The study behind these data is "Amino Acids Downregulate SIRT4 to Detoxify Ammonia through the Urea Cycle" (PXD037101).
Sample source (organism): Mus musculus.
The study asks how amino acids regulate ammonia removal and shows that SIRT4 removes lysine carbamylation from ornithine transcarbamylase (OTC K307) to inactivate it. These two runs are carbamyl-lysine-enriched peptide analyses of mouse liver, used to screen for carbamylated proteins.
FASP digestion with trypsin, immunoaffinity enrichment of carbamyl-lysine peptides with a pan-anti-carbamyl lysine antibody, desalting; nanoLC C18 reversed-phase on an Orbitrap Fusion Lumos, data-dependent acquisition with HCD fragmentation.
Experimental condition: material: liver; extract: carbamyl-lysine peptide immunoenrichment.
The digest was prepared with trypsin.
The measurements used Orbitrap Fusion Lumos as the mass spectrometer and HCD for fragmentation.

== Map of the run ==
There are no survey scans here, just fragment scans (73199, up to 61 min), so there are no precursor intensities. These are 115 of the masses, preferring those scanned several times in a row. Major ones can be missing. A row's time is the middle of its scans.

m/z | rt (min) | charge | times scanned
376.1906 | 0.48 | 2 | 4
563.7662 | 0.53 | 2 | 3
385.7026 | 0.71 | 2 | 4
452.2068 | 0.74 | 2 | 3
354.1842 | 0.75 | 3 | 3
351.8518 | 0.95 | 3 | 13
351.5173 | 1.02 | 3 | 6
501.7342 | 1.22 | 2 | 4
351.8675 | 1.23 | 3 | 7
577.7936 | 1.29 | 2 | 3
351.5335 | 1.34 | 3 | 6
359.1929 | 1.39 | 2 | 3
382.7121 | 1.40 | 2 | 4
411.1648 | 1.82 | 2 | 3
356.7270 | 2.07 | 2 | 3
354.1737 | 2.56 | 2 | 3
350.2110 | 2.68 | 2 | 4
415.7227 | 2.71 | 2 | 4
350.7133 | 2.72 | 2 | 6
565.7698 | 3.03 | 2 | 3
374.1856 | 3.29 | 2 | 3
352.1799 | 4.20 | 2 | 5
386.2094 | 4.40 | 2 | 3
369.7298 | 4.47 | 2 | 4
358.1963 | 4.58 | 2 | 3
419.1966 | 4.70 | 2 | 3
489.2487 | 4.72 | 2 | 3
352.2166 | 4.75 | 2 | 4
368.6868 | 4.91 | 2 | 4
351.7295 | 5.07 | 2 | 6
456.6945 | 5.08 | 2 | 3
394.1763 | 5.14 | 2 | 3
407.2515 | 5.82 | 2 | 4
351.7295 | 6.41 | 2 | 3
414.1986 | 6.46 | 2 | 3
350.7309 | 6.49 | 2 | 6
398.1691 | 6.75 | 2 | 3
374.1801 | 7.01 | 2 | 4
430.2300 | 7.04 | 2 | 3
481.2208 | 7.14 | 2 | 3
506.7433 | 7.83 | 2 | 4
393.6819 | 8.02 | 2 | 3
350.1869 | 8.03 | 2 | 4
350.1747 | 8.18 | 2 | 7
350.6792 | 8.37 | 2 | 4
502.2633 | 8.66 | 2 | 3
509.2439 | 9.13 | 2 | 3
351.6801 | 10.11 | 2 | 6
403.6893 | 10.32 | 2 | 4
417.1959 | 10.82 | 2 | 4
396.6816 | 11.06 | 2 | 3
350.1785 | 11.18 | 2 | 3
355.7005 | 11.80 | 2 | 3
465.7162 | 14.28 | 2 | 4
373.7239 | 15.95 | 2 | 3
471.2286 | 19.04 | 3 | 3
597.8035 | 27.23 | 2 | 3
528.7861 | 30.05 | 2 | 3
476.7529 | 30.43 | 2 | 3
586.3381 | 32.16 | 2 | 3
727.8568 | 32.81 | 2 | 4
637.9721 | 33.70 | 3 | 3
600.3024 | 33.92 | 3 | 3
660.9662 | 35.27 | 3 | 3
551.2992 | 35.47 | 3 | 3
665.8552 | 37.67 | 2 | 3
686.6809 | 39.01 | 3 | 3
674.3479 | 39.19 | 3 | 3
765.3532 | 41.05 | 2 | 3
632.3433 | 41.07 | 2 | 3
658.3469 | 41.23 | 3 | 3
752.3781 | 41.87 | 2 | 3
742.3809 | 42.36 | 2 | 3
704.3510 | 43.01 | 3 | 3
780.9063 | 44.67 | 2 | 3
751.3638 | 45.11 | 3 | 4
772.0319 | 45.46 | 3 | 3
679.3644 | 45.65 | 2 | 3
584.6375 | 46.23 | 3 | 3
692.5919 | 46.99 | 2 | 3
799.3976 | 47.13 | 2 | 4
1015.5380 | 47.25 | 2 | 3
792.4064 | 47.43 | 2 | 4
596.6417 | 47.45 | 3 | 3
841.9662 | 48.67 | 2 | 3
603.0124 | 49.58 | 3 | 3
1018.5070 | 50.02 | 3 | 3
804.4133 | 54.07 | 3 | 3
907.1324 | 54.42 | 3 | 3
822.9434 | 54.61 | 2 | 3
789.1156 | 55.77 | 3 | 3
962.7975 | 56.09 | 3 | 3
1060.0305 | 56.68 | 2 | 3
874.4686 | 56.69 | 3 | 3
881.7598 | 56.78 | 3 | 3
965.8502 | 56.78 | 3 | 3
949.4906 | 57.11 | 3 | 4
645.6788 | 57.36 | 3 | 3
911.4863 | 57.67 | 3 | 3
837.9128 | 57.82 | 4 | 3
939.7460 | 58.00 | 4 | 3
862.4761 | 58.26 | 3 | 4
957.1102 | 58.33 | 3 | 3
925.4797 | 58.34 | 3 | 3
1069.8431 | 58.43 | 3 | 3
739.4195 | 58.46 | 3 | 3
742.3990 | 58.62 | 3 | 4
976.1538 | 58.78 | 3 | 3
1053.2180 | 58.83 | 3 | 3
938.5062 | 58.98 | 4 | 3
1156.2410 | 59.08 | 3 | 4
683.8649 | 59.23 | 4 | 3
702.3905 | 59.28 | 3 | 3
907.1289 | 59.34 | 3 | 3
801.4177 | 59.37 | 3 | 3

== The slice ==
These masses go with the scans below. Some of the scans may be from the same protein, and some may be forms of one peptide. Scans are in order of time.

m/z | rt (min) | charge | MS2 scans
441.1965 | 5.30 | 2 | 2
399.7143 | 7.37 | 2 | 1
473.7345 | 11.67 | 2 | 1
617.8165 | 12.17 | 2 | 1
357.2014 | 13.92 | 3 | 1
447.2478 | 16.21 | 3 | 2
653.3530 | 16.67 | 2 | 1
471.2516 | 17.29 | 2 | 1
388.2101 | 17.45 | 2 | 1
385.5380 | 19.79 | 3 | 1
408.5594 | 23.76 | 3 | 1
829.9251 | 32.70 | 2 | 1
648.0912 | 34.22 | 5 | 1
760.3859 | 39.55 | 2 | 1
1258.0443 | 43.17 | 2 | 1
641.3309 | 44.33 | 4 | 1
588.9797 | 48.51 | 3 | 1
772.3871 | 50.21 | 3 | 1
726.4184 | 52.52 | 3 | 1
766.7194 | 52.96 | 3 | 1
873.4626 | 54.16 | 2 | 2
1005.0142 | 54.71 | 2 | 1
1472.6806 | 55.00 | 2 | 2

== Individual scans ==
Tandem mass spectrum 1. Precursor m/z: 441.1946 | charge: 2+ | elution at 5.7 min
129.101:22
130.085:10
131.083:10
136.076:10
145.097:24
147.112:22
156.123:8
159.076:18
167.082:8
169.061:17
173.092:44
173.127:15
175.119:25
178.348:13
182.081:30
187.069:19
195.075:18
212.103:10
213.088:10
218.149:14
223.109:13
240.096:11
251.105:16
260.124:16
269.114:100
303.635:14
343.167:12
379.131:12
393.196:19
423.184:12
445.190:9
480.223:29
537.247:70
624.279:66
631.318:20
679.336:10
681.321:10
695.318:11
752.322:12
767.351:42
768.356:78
Fragment assignments: 175.119 -> y1, 393.196 -> y3, 480.223 -> y4, 537.247 -> y5, 624.279 -> y6, 695.318 -> y7, 752.322 -> y8, 187.069 -> b2, 260.124 -> y5-18^2, 303.635 -> y6-18^2, 169.061 -> b2-18, 240.096 -> b3-18, 159.076 -> a2
Putative peptide: EGASGSSMR
Probability: 99%
Other contenders: n/a
Source protein: Tetratricopeptide repeat protein 39B (Ttc39b, Q8BYY4)

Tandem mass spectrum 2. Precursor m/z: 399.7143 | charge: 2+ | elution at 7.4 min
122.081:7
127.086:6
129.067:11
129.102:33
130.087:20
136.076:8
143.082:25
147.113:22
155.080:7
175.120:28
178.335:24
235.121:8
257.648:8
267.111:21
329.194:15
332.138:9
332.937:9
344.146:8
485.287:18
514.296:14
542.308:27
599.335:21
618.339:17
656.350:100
Fragment assignments: 175.120 -> y1, 485.287 -> y5, 542.308 -> y6, 599.335 -> y7, 656.350 -> y8, 143.082 -> b2, 129.067 -> int AG
Putative peptide: AAGGGGGPVR
Probability: 99%
Other contenders: n/a
Source protein: WD and tetratricopeptide repeats protein 1 (Wdtc1, Q80ZK9)

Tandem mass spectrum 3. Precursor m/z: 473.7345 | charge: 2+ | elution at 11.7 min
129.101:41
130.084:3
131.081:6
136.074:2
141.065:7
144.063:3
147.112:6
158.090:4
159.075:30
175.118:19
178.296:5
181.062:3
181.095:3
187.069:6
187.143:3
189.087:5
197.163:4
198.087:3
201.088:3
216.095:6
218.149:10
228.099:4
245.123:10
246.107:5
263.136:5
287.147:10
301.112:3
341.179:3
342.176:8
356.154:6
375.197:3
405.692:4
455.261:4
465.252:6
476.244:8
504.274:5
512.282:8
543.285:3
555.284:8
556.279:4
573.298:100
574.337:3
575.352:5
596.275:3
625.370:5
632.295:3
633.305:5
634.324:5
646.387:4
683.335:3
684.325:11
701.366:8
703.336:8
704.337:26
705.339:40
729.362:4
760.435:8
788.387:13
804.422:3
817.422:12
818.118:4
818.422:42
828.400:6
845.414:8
Fragment assignments: 175.118 -> y1, 375.197 -> y3, 476.244 -> y4, 573.298 -> y5, 788.387 -> y7, 845.414 -> y8, 159.075 -> b2, 246.107 -> b3, 158.090 -> y1-17, 555.284 -> y5-18, 684.325 -> y6-17, 342.176 -> y6-18^2, 141.065 -> b2-18, 228.099 -> b3-18, 356.154 -> b4-18, 131.081 -> a2, 198.087 -> int SQ-18, 201.088 -> int AE, 216.095 -> int SQ
Putative peptide: TGSQPTAER
Probability: 99%
Other contenders: n/a
Source protein: 2-aminomuconic semialdehyde dehydrogenase (Aldh8a1, Q8BH00)

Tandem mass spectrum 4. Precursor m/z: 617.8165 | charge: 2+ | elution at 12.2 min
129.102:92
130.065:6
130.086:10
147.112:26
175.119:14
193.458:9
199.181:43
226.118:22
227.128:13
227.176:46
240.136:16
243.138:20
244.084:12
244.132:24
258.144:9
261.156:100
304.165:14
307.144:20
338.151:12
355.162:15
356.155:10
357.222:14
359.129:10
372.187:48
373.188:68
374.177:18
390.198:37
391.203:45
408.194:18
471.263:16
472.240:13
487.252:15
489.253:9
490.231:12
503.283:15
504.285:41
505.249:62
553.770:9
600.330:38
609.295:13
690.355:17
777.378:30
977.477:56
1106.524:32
Fragment assignments: 175.119 -> y1, 304.165 -> y2, 690.355 -> y5, 777.378 -> y6, 977.477 -> y8, 489.253 -> y8^2, 1106.524 -> y9, 553.770 -> y9^2, 258.144 -> b2, 240.136 -> b2-18, 609.295 -> prec-17^2
Putative peptide: KESLSKEEER
Probability: 99%
Other contenders: n/a
Source protein: Iron-sulfur clusters transporter ABCB7, mitochondrial (Abcb7, Q61102)

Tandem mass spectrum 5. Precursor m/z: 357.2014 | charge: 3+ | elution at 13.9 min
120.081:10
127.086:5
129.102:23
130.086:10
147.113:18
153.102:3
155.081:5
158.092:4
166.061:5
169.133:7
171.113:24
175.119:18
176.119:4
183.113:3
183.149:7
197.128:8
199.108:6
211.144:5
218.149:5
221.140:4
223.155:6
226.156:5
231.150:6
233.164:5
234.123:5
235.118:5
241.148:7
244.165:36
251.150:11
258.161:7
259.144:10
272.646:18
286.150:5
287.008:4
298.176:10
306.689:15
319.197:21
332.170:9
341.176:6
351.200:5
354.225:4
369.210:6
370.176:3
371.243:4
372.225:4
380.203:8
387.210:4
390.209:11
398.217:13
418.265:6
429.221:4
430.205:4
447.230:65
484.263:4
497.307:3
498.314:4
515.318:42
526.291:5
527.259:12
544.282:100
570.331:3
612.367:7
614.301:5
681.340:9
Fragment assignments: 175.119 -> y1, 390.209 -> y3, 447.230 -> y4, 544.282 -> y5, 272.646 -> y5^2, 681.340 -> y6, 341.176 -> y6^2, 158.092 -> y1-17, 286.150 -> y2-17, 429.221 -> y4-18, 430.205 -> y4-17, 527.259 -> y5-17, 332.170 -> y6-18^2, 258.161 -> b2-18, 259.144 -> b2-17, 371.243 -> b3-18, 372.225 -> b3-17, 351.200 -> prec-18^3, 127.086 -> int PG-28, 155.081 -> int PG, 223.155 -> int LH-28, 235.118 -> int HP, 251.150 -> int LH, 398.217 -> int FLH, 120.081 -> imm(F)
Putative peptide: KFLHPGSQR
Probability: 99%
Other contenders: n/a
Source protein: Glutathione S-transferase A2 (Gsta2, P10648)
Further peaks fit a co-eluting peptide: TPPVTAK, 2+, precursor 357.21. Ions: 147.113 -> y1, 199.108 -> b2, 218.149 -> y2, 319.197 -> y3, 418.265 -> y4, 515.318 -> y5, 612.367 -> y6

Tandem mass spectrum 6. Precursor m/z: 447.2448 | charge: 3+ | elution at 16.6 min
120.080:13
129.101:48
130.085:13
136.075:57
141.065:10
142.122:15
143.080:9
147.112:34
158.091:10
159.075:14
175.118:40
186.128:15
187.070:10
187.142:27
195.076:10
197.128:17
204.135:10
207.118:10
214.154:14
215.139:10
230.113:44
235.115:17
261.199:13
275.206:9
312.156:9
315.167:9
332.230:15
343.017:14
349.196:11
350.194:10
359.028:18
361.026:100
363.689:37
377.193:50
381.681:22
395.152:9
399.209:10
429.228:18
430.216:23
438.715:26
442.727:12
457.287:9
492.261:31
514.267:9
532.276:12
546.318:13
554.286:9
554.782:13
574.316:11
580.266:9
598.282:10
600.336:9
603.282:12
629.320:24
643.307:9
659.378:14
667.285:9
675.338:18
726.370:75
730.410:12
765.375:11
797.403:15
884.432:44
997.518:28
Fragment assignments: 147.112 -> y1, 332.230 -> y2, 492.261 -> y3, 629.320 -> y4, 315.167 -> y4^2, 726.370 -> y5, 363.689 -> y5^2, 797.403 -> y6, 399.209 -> y6^2, 884.432 -> y7, 442.727 -> y7^2, 997.518 -> y8, 215.139 -> b2, 129.101 -> y1-18, 130.085 -> y1-17, 554.286 -> y9-18^2, 554.782 -> y9-17^2, 197.128 -> b2-18, 187.142 -> a2, 395.152 -> int PHC(cam), 580.266 -> int PHC(cam)K(cam)
Putative peptide: ITQLSAPHC(cam)K(cam)K
Probability: 75%
Other contenders: n/a
Source protein: 2-aminomuconic semialdehyde dehydrogenase (Aldh8a1, Q8BH00), if the peptide is right

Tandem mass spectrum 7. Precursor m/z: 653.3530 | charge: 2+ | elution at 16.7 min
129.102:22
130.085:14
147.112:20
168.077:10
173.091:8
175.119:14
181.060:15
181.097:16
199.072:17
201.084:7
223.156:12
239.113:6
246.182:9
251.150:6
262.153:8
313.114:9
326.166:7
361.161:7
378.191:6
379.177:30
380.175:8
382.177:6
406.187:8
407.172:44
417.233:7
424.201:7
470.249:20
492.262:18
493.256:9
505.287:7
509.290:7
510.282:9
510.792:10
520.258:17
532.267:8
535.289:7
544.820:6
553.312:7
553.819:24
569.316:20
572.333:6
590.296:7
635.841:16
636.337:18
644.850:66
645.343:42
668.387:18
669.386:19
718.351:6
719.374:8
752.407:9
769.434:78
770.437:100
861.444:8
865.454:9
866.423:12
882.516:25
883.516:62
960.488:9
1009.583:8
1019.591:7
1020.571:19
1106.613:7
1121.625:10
Fragment assignments: 175.119 -> y1, 262.153 -> y2, 470.249 -> y4, 569.316 -> y5, 668.387 -> y6, 769.434 -> y7, 882.516 -> y8, 1019.591 -> y9, 510.282 -> y9^2, 424.201 -> b4, 382.177 -> y3-17, 752.407 -> y7-17, 168.077 -> b2-18, 406.187 -> b4-18, 407.172 -> b4-17, 520.258 -> b5-17, 719.374 -> b7-18, 644.850 -> prec-17^2
Putative peptide: QGTHITVVAHSR
Probability: 99%
Other contenders: n/a
Source protein: Pyruvate dehydrogenase E1 component subunit beta, mitochondrial (Pdhb, Q9D051)

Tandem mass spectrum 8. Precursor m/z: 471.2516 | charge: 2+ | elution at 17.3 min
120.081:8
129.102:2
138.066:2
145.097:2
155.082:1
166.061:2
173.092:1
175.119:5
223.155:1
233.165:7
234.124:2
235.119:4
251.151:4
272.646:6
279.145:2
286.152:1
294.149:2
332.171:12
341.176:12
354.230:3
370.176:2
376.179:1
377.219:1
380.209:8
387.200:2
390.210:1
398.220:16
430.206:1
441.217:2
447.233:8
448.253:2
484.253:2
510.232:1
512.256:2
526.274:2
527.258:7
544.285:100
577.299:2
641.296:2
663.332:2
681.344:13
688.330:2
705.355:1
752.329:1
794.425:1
Relative to scan 5, this peptide measures about 128.09 Da lighter. Shared peaks include scan 5's y1, y3, y4, y5, y5^2, y6 and y6^2.
Fragment assignments: 175.119 -> y1, 390.210 -> y3, 447.233 -> y4, 544.285 -> y5, 272.646 -> y5^2, 681.344 -> y6, 341.176 -> y6^2, 794.425 -> y7, 398.220 -> b3, 286.152 -> y2-17, 430.206 -> y4-17, 526.274 -> y5-18, 527.258 -> y5-17, 663.332 -> y6-18, 332.171 -> y6-18^2, 380.209 -> b3-18, 233.165 -> a2, 155.082 -> int PG, 223.155 -> int LH-28, 235.119 -> int HP, 251.151 -> int LH, 370.176 -> int PGSQ, 120.081 -> imm(F)
Putative peptide: FLHPGSQR
Probability: 99%
Other contenders: n/a
Source protein: Glutathione S-transferase A2 (Gsta2, P10648)

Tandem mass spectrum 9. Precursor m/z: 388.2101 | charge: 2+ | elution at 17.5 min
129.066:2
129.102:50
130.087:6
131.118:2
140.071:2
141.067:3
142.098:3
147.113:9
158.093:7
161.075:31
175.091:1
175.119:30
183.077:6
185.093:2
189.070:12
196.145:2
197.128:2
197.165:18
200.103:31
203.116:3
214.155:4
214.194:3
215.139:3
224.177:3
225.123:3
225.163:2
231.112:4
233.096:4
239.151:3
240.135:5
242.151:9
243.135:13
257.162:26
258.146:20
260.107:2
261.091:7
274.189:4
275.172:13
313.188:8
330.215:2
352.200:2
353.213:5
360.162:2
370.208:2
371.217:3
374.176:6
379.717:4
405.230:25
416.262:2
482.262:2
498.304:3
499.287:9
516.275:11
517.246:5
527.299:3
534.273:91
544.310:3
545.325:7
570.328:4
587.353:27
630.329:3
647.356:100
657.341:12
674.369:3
Fragment assignments: 147.113 -> y1, 275.172 -> y2, 534.273 -> y5, 647.356 -> y6, 242.151 -> b2, 313.188 -> b3, 370.208 -> b4, 129.102 -> y1-18, 130.087 -> y1-17, 257.162 -> y2-18, 258.146 -> y2-17, 517.246 -> y5-17, 630.329 -> y6-17, 225.123 -> b2-17, 352.200 -> b4-18, 214.155 -> a2, 260.107 -> int AGM
Putative peptide: QIAGMQK
Probability: 98%
Other contenders: n/a
Source protein: PTB domain-containing engulfment adapter protein 1 (Gulp1, Q8K2A1)

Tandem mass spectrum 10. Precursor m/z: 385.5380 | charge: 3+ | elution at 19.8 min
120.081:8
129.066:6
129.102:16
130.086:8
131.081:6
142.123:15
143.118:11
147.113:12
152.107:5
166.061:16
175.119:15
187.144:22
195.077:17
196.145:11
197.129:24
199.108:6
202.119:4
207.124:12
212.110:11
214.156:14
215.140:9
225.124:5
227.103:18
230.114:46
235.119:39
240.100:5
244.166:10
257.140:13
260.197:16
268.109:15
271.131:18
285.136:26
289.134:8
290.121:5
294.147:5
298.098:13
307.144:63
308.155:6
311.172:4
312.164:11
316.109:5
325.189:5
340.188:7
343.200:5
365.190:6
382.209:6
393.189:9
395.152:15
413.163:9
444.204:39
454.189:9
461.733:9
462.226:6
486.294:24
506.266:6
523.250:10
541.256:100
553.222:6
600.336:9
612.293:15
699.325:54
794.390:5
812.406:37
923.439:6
Fragment assignments: 147.113 -> y1, 307.144 -> y2, 444.204 -> y3, 541.256 -> y4, 271.131 -> y4^2, 612.293 -> y5, 699.325 -> y6, 812.406 -> y7, 215.140 -> b2, 343.200 -> b3, 129.102 -> y1-18, 130.086 -> y1-17, 289.134 -> y2-18, 290.121 -> y2-17, 923.439 -> y8-17, 461.733 -> y8-18^2, 462.226 -> y8-17^2, 197.129 -> b2-18, 325.189 -> b3-18, 187.144 -> a2, 202.119 -> int TQ-28, 207.124 -> int PH-28, 230.114 -> int TQ, 235.119 -> int PH, 298.098 -> int HC(cam), 393.189 -> int SAPH, 395.152 -> int PHC(cam)
Putative peptide: ITQLSAPHC(cam)K
Probability: 99%
Other contenders: n/a
Source protein: 2-aminomuconic semialdehyde dehydrogenase (Aldh8a1, Q8BH00)

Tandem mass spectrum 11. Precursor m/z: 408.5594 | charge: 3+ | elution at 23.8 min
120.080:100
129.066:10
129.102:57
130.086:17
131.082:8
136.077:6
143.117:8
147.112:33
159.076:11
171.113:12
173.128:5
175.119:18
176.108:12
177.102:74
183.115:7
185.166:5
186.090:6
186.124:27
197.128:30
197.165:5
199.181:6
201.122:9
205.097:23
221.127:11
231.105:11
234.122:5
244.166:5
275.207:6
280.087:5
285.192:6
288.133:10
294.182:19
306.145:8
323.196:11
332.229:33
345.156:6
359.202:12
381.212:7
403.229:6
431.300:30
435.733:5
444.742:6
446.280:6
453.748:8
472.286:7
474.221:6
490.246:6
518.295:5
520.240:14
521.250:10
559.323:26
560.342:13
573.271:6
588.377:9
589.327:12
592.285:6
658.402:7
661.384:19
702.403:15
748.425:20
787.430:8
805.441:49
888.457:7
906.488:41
Fragment assignments: none
Putative peptide: unknown

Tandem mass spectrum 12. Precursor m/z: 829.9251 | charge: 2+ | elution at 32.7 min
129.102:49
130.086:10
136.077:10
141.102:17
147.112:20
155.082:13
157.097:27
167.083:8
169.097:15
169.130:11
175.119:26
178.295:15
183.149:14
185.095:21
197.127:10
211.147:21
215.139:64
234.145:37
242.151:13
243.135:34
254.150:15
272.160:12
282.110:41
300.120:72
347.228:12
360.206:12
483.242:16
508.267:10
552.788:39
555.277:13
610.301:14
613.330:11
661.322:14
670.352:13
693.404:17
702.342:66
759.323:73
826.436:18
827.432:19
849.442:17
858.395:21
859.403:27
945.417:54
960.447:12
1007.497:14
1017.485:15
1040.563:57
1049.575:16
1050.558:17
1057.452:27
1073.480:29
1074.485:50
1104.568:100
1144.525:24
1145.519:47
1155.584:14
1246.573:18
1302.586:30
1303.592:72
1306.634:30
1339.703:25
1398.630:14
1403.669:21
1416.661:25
Fragment assignments: 147.112 -> y1, 234.145 -> y2, 347.228 -> y3, 849.442 -> y8, 1104.568 -> y11, 552.788 -> y11^2, 610.301 -> y12^2, 1306.634 -> y13, 1403.669 -> y14, 702.342 -> y14^2, 157.097 -> b2, 555.277 -> b6, 130.086 -> y1-17, 1040.563 -> y11-64, 129.102 -> a2, 242.151 -> int GAL, 254.150 -> int GVP, 282.110 -> int PSD-18, 300.120 -> int PSD
Putative peptide: VGVPSDPSANM(ox)GALISK
Probability: 99%
Other contenders: n/a
Source protein: 2-aminomuconic semialdehyde dehydrogenase (Aldh8a1, Q8BH00)

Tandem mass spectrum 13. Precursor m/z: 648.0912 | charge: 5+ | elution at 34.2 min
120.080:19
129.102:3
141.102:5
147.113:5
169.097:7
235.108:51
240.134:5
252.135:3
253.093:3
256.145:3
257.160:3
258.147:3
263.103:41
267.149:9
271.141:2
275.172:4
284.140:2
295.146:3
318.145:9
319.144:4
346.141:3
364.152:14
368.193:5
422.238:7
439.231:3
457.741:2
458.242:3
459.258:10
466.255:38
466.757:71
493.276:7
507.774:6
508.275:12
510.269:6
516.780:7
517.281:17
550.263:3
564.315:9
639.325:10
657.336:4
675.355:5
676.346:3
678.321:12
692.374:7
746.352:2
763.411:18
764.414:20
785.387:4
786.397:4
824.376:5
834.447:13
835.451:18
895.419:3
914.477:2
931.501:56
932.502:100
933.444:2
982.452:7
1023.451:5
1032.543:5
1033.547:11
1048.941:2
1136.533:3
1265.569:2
Fragment assignments: 675.355 -> y5, 1023.451 -> y8, 1136.533 -> y9, 1048.941 -> y17^2, 295.146 -> b2, 257.160 -> y2-17, 267.149 -> a2, 120.080 -> imm(F)
Putative peptide: FFASSNLHHVSEC(cam)TQMSHLGC(cam)MHYTVR
Probability: 60%
Other contenders: n/a
Source protein: 2-aminomuconic semialdehyde dehydrogenase (Aldh8a1, Q8BH00), if the peptide is right

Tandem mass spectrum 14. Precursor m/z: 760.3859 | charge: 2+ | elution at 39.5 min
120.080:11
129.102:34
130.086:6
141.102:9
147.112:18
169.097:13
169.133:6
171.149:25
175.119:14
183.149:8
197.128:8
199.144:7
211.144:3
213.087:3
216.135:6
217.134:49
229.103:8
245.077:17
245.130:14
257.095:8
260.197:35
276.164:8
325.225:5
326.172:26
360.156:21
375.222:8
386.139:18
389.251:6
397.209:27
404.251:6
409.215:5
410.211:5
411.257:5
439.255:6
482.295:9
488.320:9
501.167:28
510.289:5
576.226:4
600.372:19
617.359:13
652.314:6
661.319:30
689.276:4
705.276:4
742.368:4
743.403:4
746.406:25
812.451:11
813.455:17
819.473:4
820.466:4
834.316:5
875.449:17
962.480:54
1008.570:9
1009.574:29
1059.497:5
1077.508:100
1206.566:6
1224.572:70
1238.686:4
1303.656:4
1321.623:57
Fragment assignments: 175.119 -> y1, 276.164 -> y2, 389.251 -> y3, 488.320 -> y4, 617.359 -> y5, 746.406 -> y6, 875.449 -> y7, 962.480 -> y8, 1077.508 -> y9, 1224.572 -> y10, 1321.623 -> y11, 661.319 -> y11^2, 199.144 -> b2, 1059.497 -> y9-18, 1206.566 -> y10-18, 652.314 -> y11-18^2, 171.149 -> a2, 169.133 -> int VP-28, 197.128 -> int VP, 217.134 -> int PF-28, 245.130 -> int PF, 360.156 -> int PFD, 576.226 -> int PFDSE, 705.276 -> int PFDSEE, 120.080 -> imm(F)
Putative peptide: VVPFDSEEEVITR
Probability: 99%
Other contenders: n/a
Source protein: 2-aminomuconic semialdehyde dehydrogenase (Aldh8a1, Q8BH00)

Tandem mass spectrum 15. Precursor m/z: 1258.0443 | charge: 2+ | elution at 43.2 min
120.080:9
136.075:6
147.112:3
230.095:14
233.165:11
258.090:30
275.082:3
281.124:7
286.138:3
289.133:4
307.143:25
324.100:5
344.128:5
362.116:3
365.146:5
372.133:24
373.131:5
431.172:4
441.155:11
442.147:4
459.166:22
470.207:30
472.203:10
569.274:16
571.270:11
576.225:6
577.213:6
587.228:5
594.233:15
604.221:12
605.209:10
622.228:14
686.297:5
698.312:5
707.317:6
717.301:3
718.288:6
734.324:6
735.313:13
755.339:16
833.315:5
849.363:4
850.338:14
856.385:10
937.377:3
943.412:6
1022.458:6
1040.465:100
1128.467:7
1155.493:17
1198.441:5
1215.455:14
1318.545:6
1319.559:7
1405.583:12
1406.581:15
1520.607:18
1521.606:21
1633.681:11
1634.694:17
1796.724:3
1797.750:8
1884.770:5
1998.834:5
Fragment assignments: 147.112 -> y1, 307.143 -> y2, 470.207 -> y3, 569.274 -> y4, 698.312 -> y5, 755.339 -> y6, 856.385 -> y7, 943.412 -> y8, 1040.465 -> y9, 1155.493 -> y10, 1318.545 -> y11, 1405.583 -> y12, 1520.607 -> y13, 1633.681 -> y14, 1796.724 -> y15, 289.133 -> y2-18, 1022.458 -> y9-18, 233.165 -> a2, 230.095 -> int PC(cam)-28, 258.090 -> int PC(cam), 275.082 -> int C(cam)N, 286.138 -> int PST, 324.100 -> int YC(cam), 365.146 -> int NSY, 372.133 -> int PC(cam)N, 459.166 -> int PC(cam)NS, 472.203 -> int PSTGE, 571.270 -> int PSTGEV, 622.228 -> int PC(cam)NSY, 735.313 -> int PC(cam)NSYI, 120.080 -> imm(F), 136.075 -> imm(Y), 1319.559 -> y11 13C, 1406.581 -> y12 13C, 1521.606 -> y13 13C, 1634.694 -> y14 13C
Putative peptide: FLPC(cam)NSYIDSYDPSTGEVYC(cam)K
Probability: 99%
Other contenders: n/a
Source protein: 2-aminomuconic semialdehyde dehydrogenase (Aldh8a1, Q8BH00)

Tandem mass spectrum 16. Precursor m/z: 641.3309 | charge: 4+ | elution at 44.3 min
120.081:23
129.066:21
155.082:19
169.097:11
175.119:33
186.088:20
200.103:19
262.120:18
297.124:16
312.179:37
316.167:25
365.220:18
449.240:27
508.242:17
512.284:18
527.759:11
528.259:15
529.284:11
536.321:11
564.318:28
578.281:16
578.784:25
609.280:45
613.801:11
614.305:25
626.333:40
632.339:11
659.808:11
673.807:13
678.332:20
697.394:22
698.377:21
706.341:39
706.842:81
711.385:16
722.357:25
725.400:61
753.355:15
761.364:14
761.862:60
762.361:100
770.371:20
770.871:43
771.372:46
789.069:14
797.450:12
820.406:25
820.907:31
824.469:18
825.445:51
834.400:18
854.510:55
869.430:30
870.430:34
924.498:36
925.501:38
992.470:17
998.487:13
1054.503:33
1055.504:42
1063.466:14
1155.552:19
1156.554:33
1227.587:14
Fragment assignments: none
Putative peptide: no confident match

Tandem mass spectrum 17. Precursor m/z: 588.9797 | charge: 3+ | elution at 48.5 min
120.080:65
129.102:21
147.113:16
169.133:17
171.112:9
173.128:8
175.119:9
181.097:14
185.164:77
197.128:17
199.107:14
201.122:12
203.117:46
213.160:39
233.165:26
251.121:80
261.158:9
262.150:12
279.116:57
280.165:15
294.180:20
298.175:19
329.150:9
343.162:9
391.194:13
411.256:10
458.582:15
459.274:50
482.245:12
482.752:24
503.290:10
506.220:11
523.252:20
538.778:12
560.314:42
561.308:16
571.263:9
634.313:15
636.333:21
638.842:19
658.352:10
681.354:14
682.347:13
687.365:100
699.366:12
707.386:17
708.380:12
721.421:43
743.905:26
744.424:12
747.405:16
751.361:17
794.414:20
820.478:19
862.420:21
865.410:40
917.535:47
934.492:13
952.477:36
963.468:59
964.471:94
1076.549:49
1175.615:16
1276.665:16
Fragment assignments: 175.119 -> y1, 262.150 -> y2, 391.194 -> y3, 506.220 -> y4, 634.313 -> y5, 747.405 -> y6, 862.420 -> y7, 963.468 -> y8, 482.245 -> y8^2, 1076.549 -> y9, 538.778 -> y9^2, 1175.615 -> y10, 1276.665 -> y11, 638.842 -> y11^2, 687.365 -> y12^2, 458.582 -> y12^3, 743.905 -> y13^2, 279.116 -> b2, 251.121 -> a2, 280.165 -> int PTV-18, 298.175 -> int PTV, 411.256 -> int LPTV, 120.080 -> imm(F)
Putative peptide: FMLPTVITDIKDESR
Probability: 99%
Other contenders: n/a
Source protein: 2-aminomuconic semialdehyde dehydrogenase (Aldh8a1, Q8BH00)

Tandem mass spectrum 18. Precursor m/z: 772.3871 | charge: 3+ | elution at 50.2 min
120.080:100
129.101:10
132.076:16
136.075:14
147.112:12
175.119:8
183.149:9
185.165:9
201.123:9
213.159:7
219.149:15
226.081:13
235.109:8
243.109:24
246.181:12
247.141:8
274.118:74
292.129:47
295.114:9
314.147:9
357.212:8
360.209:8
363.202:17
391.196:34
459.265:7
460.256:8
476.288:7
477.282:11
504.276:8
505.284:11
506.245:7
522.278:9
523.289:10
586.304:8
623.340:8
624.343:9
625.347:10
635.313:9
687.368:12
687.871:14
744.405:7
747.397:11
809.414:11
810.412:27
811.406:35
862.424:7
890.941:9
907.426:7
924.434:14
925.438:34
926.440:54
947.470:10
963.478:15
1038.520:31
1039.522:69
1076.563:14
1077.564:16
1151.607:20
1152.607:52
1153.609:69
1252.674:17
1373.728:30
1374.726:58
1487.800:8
Fragment assignments: 175.119 -> y1, 391.196 -> y3, 747.397 -> y6, 862.424 -> y7, 963.478 -> y8, 1076.563 -> y9, 1373.728 -> y12, 687.368 -> y12^2, 243.109 -> b2, 314.147 -> b3, 226.081 -> b2-17, 292.129 -> int AGY, 357.212 -> int DIK, 120.080 -> imm(F), 136.075 -> imm(Y), 687.871 -> y12^2 13C, 1077.564 -> y9 13C, 1374.726 -> y12 13C
Putative peptide: NQAGYFM(ox)LPTVITDIKDESR selected as M+1
Probability: 90%
Other contenders: n/a
Source protein: 2-aminomuconic semialdehyde dehydrogenase (Aldh8a1, Q8BH00)

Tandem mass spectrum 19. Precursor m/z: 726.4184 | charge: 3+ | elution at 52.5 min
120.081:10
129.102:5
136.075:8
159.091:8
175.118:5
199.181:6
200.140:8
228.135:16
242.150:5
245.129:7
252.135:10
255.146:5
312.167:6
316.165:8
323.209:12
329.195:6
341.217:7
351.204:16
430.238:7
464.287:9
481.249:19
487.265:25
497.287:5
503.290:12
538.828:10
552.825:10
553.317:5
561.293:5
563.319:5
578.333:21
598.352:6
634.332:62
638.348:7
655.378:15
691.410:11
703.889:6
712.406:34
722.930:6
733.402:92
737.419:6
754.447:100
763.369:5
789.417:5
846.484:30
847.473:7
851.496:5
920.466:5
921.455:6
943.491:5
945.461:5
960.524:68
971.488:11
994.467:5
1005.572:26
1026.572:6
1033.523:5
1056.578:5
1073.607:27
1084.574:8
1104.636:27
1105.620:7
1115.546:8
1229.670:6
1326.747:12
Fragment assignments: 175.118 -> y1, 329.195 -> y3, 430.238 -> y4, 487.265 -> y5, 634.332 -> y6, 733.402 -> y7, 846.484 -> y8, 960.524 -> y9, 1073.607 -> y10, 1326.747 -> y13, 712.406 -> y14^2, 598.352 -> b5, 655.378 -> b6, 754.447 -> b7, 851.496 -> b8, 1005.572 -> b10, 503.290 -> b10^2, 1104.636 -> b11, 552.825 -> b11^2, 722.930 -> b14^2, 255.146 -> y2-17, 312.167 -> y3-17, 943.491 -> y9-17, 1056.578 -> y10-17, 578.333 -> y11-17^2, 703.889 -> y14-17^2, 638.348 -> b6-17, 737.419 -> b7-17, 199.181 -> a2, 200.140 -> int IN-28, 228.135 -> int IN, 252.135 -> int PPG, 341.217 -> int INI, 351.204 -> int GVPP, 464.287 -> int PPGVI, 120.081 -> imm(F)
Putative peptide: LLDK(cam)AGVPPGVINIVFGTGPR
Probability: 60%
Other contenders: (cam)-LLDKAGVPPGVINIVFGTGPR (prob. 10%)
Source protein: 2-aminomuconic semialdehyde dehydrogenase (Aldh8a1, Q8BH00), if the peptide is right

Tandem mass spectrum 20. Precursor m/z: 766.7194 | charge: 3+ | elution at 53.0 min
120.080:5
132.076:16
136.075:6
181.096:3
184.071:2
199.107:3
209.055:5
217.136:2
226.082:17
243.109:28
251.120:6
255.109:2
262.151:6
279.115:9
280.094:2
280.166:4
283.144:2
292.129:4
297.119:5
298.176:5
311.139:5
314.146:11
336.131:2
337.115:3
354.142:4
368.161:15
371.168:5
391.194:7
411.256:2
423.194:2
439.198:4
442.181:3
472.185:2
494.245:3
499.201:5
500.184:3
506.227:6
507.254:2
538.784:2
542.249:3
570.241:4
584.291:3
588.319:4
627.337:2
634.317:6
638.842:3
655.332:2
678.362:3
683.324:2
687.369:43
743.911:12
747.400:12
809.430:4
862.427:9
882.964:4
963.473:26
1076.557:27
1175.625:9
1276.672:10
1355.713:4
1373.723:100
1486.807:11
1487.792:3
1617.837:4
Compared with scan 17, this peptide measures about 533.22 Da heavier. Shared peaks include that scan's y8, y9, y9^2, y10, y11, y11^2, y12^2 and y13^2.
Fragment assignments: 262.151 -> y2, 391.194 -> y3, 506.227 -> y4, 634.317 -> y5, 747.400 -> y6, 862.427 -> y7, 963.473 -> y8, 1076.557 -> y9, 538.784 -> y9^2, 1175.625 -> y10, 588.319 -> y10^2, 1276.672 -> y11, 638.842 -> y11^2, 1373.723 -> y12, 687.369 -> y12^2, 1486.807 -> y13, 743.911 -> y13^2, 1617.837 -> y14, 809.430 -> y14^2, 882.964 -> y15^2, 243.109 -> b2, 314.146 -> b3, 371.168 -> b4, 1355.713 -> y12-18, 678.362 -> y12-18^2, 226.082 -> b2-17, 297.119 -> b3-17, 354.142 -> b4-17, 181.096 -> int PT-18, 199.107 -> int PT, 251.120 -> int FM-28, 279.115 -> int FM, 280.166 -> int PTV-18, 283.144 -> int YF-28, 292.129 -> int AGY, 298.176 -> int PTV, 311.139 -> int YF, 368.161 -> int GYF, 439.198 -> int AGYF, 442.181 -> int YFM, 499.201 -> int GYFM, 627.337 -> int PTVITD, 120.080 -> imm(F), 136.075 -> imm(Y)
Putative peptide: NQAGYFMLPTVITDIKDESR
Probability: 99%
Other contenders: n/a
Source protein: 2-aminomuconic semialdehyde dehydrogenase (Aldh8a1, Q8BH00)

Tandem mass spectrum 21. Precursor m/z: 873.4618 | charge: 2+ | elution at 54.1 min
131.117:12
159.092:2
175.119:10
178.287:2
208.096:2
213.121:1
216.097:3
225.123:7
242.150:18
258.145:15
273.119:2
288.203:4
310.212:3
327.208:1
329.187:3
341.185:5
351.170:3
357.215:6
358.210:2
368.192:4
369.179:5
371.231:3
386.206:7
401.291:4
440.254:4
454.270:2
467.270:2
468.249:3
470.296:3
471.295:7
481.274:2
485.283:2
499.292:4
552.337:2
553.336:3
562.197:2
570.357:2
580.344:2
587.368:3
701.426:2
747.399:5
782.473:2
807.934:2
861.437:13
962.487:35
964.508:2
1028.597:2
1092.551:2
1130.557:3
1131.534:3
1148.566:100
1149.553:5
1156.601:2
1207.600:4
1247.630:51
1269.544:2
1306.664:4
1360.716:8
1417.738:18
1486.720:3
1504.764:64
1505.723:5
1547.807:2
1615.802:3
Fragment assignments: 175.119 -> y1, 288.203 -> y2, 401.291 -> y3, 587.368 -> y4, 747.399 -> y5, 861.437 -> y6, 962.487 -> y7, 1148.566 -> y8, 1247.630 -> y9, 1360.716 -> y10, 1417.738 -> y11, 1504.764 -> y12, 242.150 -> b2, 329.187 -> b3, 386.206 -> b4, 499.292 -> b5, 1130.557 -> y8-18, 1131.534 -> y8-17, 1615.802 -> y13-17, 225.123 -> b2-17, 368.192 -> b4-18, 369.179 -> b4-17, 481.274 -> b5-18, 580.344 -> b6-18, 358.210 -> a4, 471.295 -> a5, 216.097 -> int QS, 258.145 -> int SGL, 273.119 -> int QSG, 357.215 -> int SGLV, 159.092 -> imm(W)
Putative peptide: LQSGLVWTNC(cam)WLIR
Probability: 99%
Other contenders: n/a
Source protein: 2-aminomuconic semialdehyde dehydrogenase (Aldh8a1, Q8BH00)

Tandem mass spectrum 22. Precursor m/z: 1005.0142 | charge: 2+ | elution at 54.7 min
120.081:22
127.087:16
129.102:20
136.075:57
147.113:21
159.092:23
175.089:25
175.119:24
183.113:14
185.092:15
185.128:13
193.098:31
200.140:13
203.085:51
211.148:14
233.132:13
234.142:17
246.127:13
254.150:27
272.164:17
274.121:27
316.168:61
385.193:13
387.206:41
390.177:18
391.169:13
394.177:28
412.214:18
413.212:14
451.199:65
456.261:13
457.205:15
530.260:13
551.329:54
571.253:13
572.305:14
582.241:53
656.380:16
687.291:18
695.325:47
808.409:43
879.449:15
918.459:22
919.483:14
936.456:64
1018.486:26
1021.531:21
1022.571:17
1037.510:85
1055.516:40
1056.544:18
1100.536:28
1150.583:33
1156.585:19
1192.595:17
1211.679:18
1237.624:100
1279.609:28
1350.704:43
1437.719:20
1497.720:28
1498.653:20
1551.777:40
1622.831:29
Fragment assignments: 147.113 -> y1, 234.142 -> y2, 394.177 -> y3, 451.199 -> y4, 582.241 -> y5, 695.325 -> y6, 808.409 -> y7, 879.449 -> y8, 936.456 -> y9, 1037.510 -> y10, 1150.583 -> y11, 1237.624 -> y12, 1350.704 -> y13, 1437.719 -> y14, 1551.777 -> y15, 1622.831 -> y16, 203.085 -> b2, 316.168 -> b3, 387.206 -> b4, 129.102 -> y1-18, 918.459 -> y9-18, 1056.544 -> b11-17, 175.089 -> a2, 185.128 -> int LA
Putative peptide: AMLAANSLSLTGALLMGC(cam)SK
Probability: 99%
Other contenders: n/a
Source protein: Solute carrier family 2, facilitated glucose transporter member 2 (Slc2a2, P14246)

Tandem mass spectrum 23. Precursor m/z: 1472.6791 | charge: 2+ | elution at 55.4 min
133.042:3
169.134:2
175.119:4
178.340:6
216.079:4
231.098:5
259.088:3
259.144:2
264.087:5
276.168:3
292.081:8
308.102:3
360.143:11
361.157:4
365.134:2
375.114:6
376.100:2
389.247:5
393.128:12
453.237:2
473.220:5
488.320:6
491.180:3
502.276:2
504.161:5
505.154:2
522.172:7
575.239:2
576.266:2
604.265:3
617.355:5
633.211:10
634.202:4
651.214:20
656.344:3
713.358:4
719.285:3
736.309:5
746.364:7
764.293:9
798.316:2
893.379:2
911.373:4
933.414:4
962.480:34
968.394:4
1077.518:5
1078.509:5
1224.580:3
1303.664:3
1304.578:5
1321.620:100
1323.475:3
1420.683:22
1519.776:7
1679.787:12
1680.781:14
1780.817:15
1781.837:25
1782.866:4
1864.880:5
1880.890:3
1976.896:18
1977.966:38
Against scan 14, this peptide measures about 1424.59 Da heavier. Recurring here: that scan's y2, y3, y4, y5, y8, y9, y10 and y11.
Fragment assignments: 175.119 -> y1, 276.168 -> y2, 389.247 -> y3, 488.320 -> y4, 617.355 -> y5, 962.480 -> y8, 1077.518 -> y9, 1224.580 -> y10, 1321.620 -> y11, 1420.683 -> y12, 1519.776 -> y13, 1679.787 -> y14, 1780.817 -> y15, 292.081 -> b2, 393.128 -> b3, 522.172 -> b4, 651.214 -> b5, 764.293 -> b6, 911.373 -> b7, 968.394 -> b8, 259.144 -> y2-17, 1304.578 -> y11-17, 375.114 -> b3-18, 504.161 -> b4-18, 633.211 -> b5-18, 133.042 -> a1, 264.087 -> a2, 365.134 -> a3, 231.098 -> int TE, 360.143 -> int TEE, 361.157 -> int VTC(cam), 491.180 -> int MTEE, 656.344 -> int PVTC(cam)VV, 1680.781 -> y14 13C
Putative peptide: C(cam)MTEEIFGPVTC(cam)VVPFDSEEEVITR
Probability: 99%
Other contenders: n/a
Source protein: 2-aminomuconic semialdehyde dehydrogenase (Aldh8a1, Q8BH00)

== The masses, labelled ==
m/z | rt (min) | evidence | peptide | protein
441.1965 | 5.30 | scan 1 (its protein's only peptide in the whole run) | EGASGSSMR | Ttc39b (rests on one peptide)
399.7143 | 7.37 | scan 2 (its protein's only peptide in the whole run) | AAGGGGGPVR | Wdtc1 (rests on one peptide)
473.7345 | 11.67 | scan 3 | TGSQPTAER | Aldh8a1
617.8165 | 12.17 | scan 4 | KESLSKEEER | Abcb7
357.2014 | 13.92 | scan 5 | KFLHPGSQR | Gsta2
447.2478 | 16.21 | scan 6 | ITQLSAPHC(cam)K(cam)K (uncertain) | Aldh8a1, if the peptide is right
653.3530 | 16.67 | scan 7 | QGTHITVVAHSR | Pdhb
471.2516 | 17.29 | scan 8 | FLHPGSQR | Gsta2
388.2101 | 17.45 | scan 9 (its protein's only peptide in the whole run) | QIAGMQK | Gulp1 (rests on one peptide)
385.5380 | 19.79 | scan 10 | ITQLSAPHC(cam)K | Aldh8a1
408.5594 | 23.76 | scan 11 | unknown | -
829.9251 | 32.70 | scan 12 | VGVPSDPSANM(ox)GALISK | Aldh8a1
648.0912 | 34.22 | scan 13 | FFASSNLHHVSEC(cam)TQMSHLGC(cam)MHYTVR (uncertain) | Aldh8a1, if the peptide is right
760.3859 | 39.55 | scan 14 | VVPFDSEEEVITR | Aldh8a1
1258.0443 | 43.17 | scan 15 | FLPC(cam)NSYIDSYDPSTGEVYC(cam)K | Aldh8a1
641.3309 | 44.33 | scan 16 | unknown | -
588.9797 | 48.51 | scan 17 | FMLPTVITDIKDESR | Aldh8a1
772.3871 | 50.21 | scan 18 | NQAGYFM(ox)LPTVITDIKDESR selected as M+1 | Aldh8a1
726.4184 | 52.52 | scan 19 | LLDK(cam)AGVPPGVINIVFGTGPR (uncertain) | Aldh8a1, if the peptide is right
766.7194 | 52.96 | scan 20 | NQAGYFMLPTVITDIKDESR | Aldh8a1
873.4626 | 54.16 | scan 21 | LQSGLVWTNC(cam)WLIR | Aldh8a1
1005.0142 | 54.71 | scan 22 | AMLAANSLSLTGALLMGC(cam)SK | Slc2a2
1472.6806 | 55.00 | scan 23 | C(cam)MTEEIFGPVTC(cam)VVPFDSEEEVITR | Aldh8a1

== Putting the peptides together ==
- Scans 3, 10, 12, 14, 15, 17, 18, 20, 21 and 23: 9 peptides of 2-aminomuconic semialdehyde dehydrogenase (Aldh8a1, Q8BH00). These scans cover residues 18-38, 230-248, 316-332, 367-411 and 438-451 of its 487 residues. Scans 6, 13 and 19 may belong here too.
- Scans 5 and 8: 2 peptides of Glutathione S-transferase A2 (Gsta2, P10648). These scans cover residues 196-204 of its 222 residues.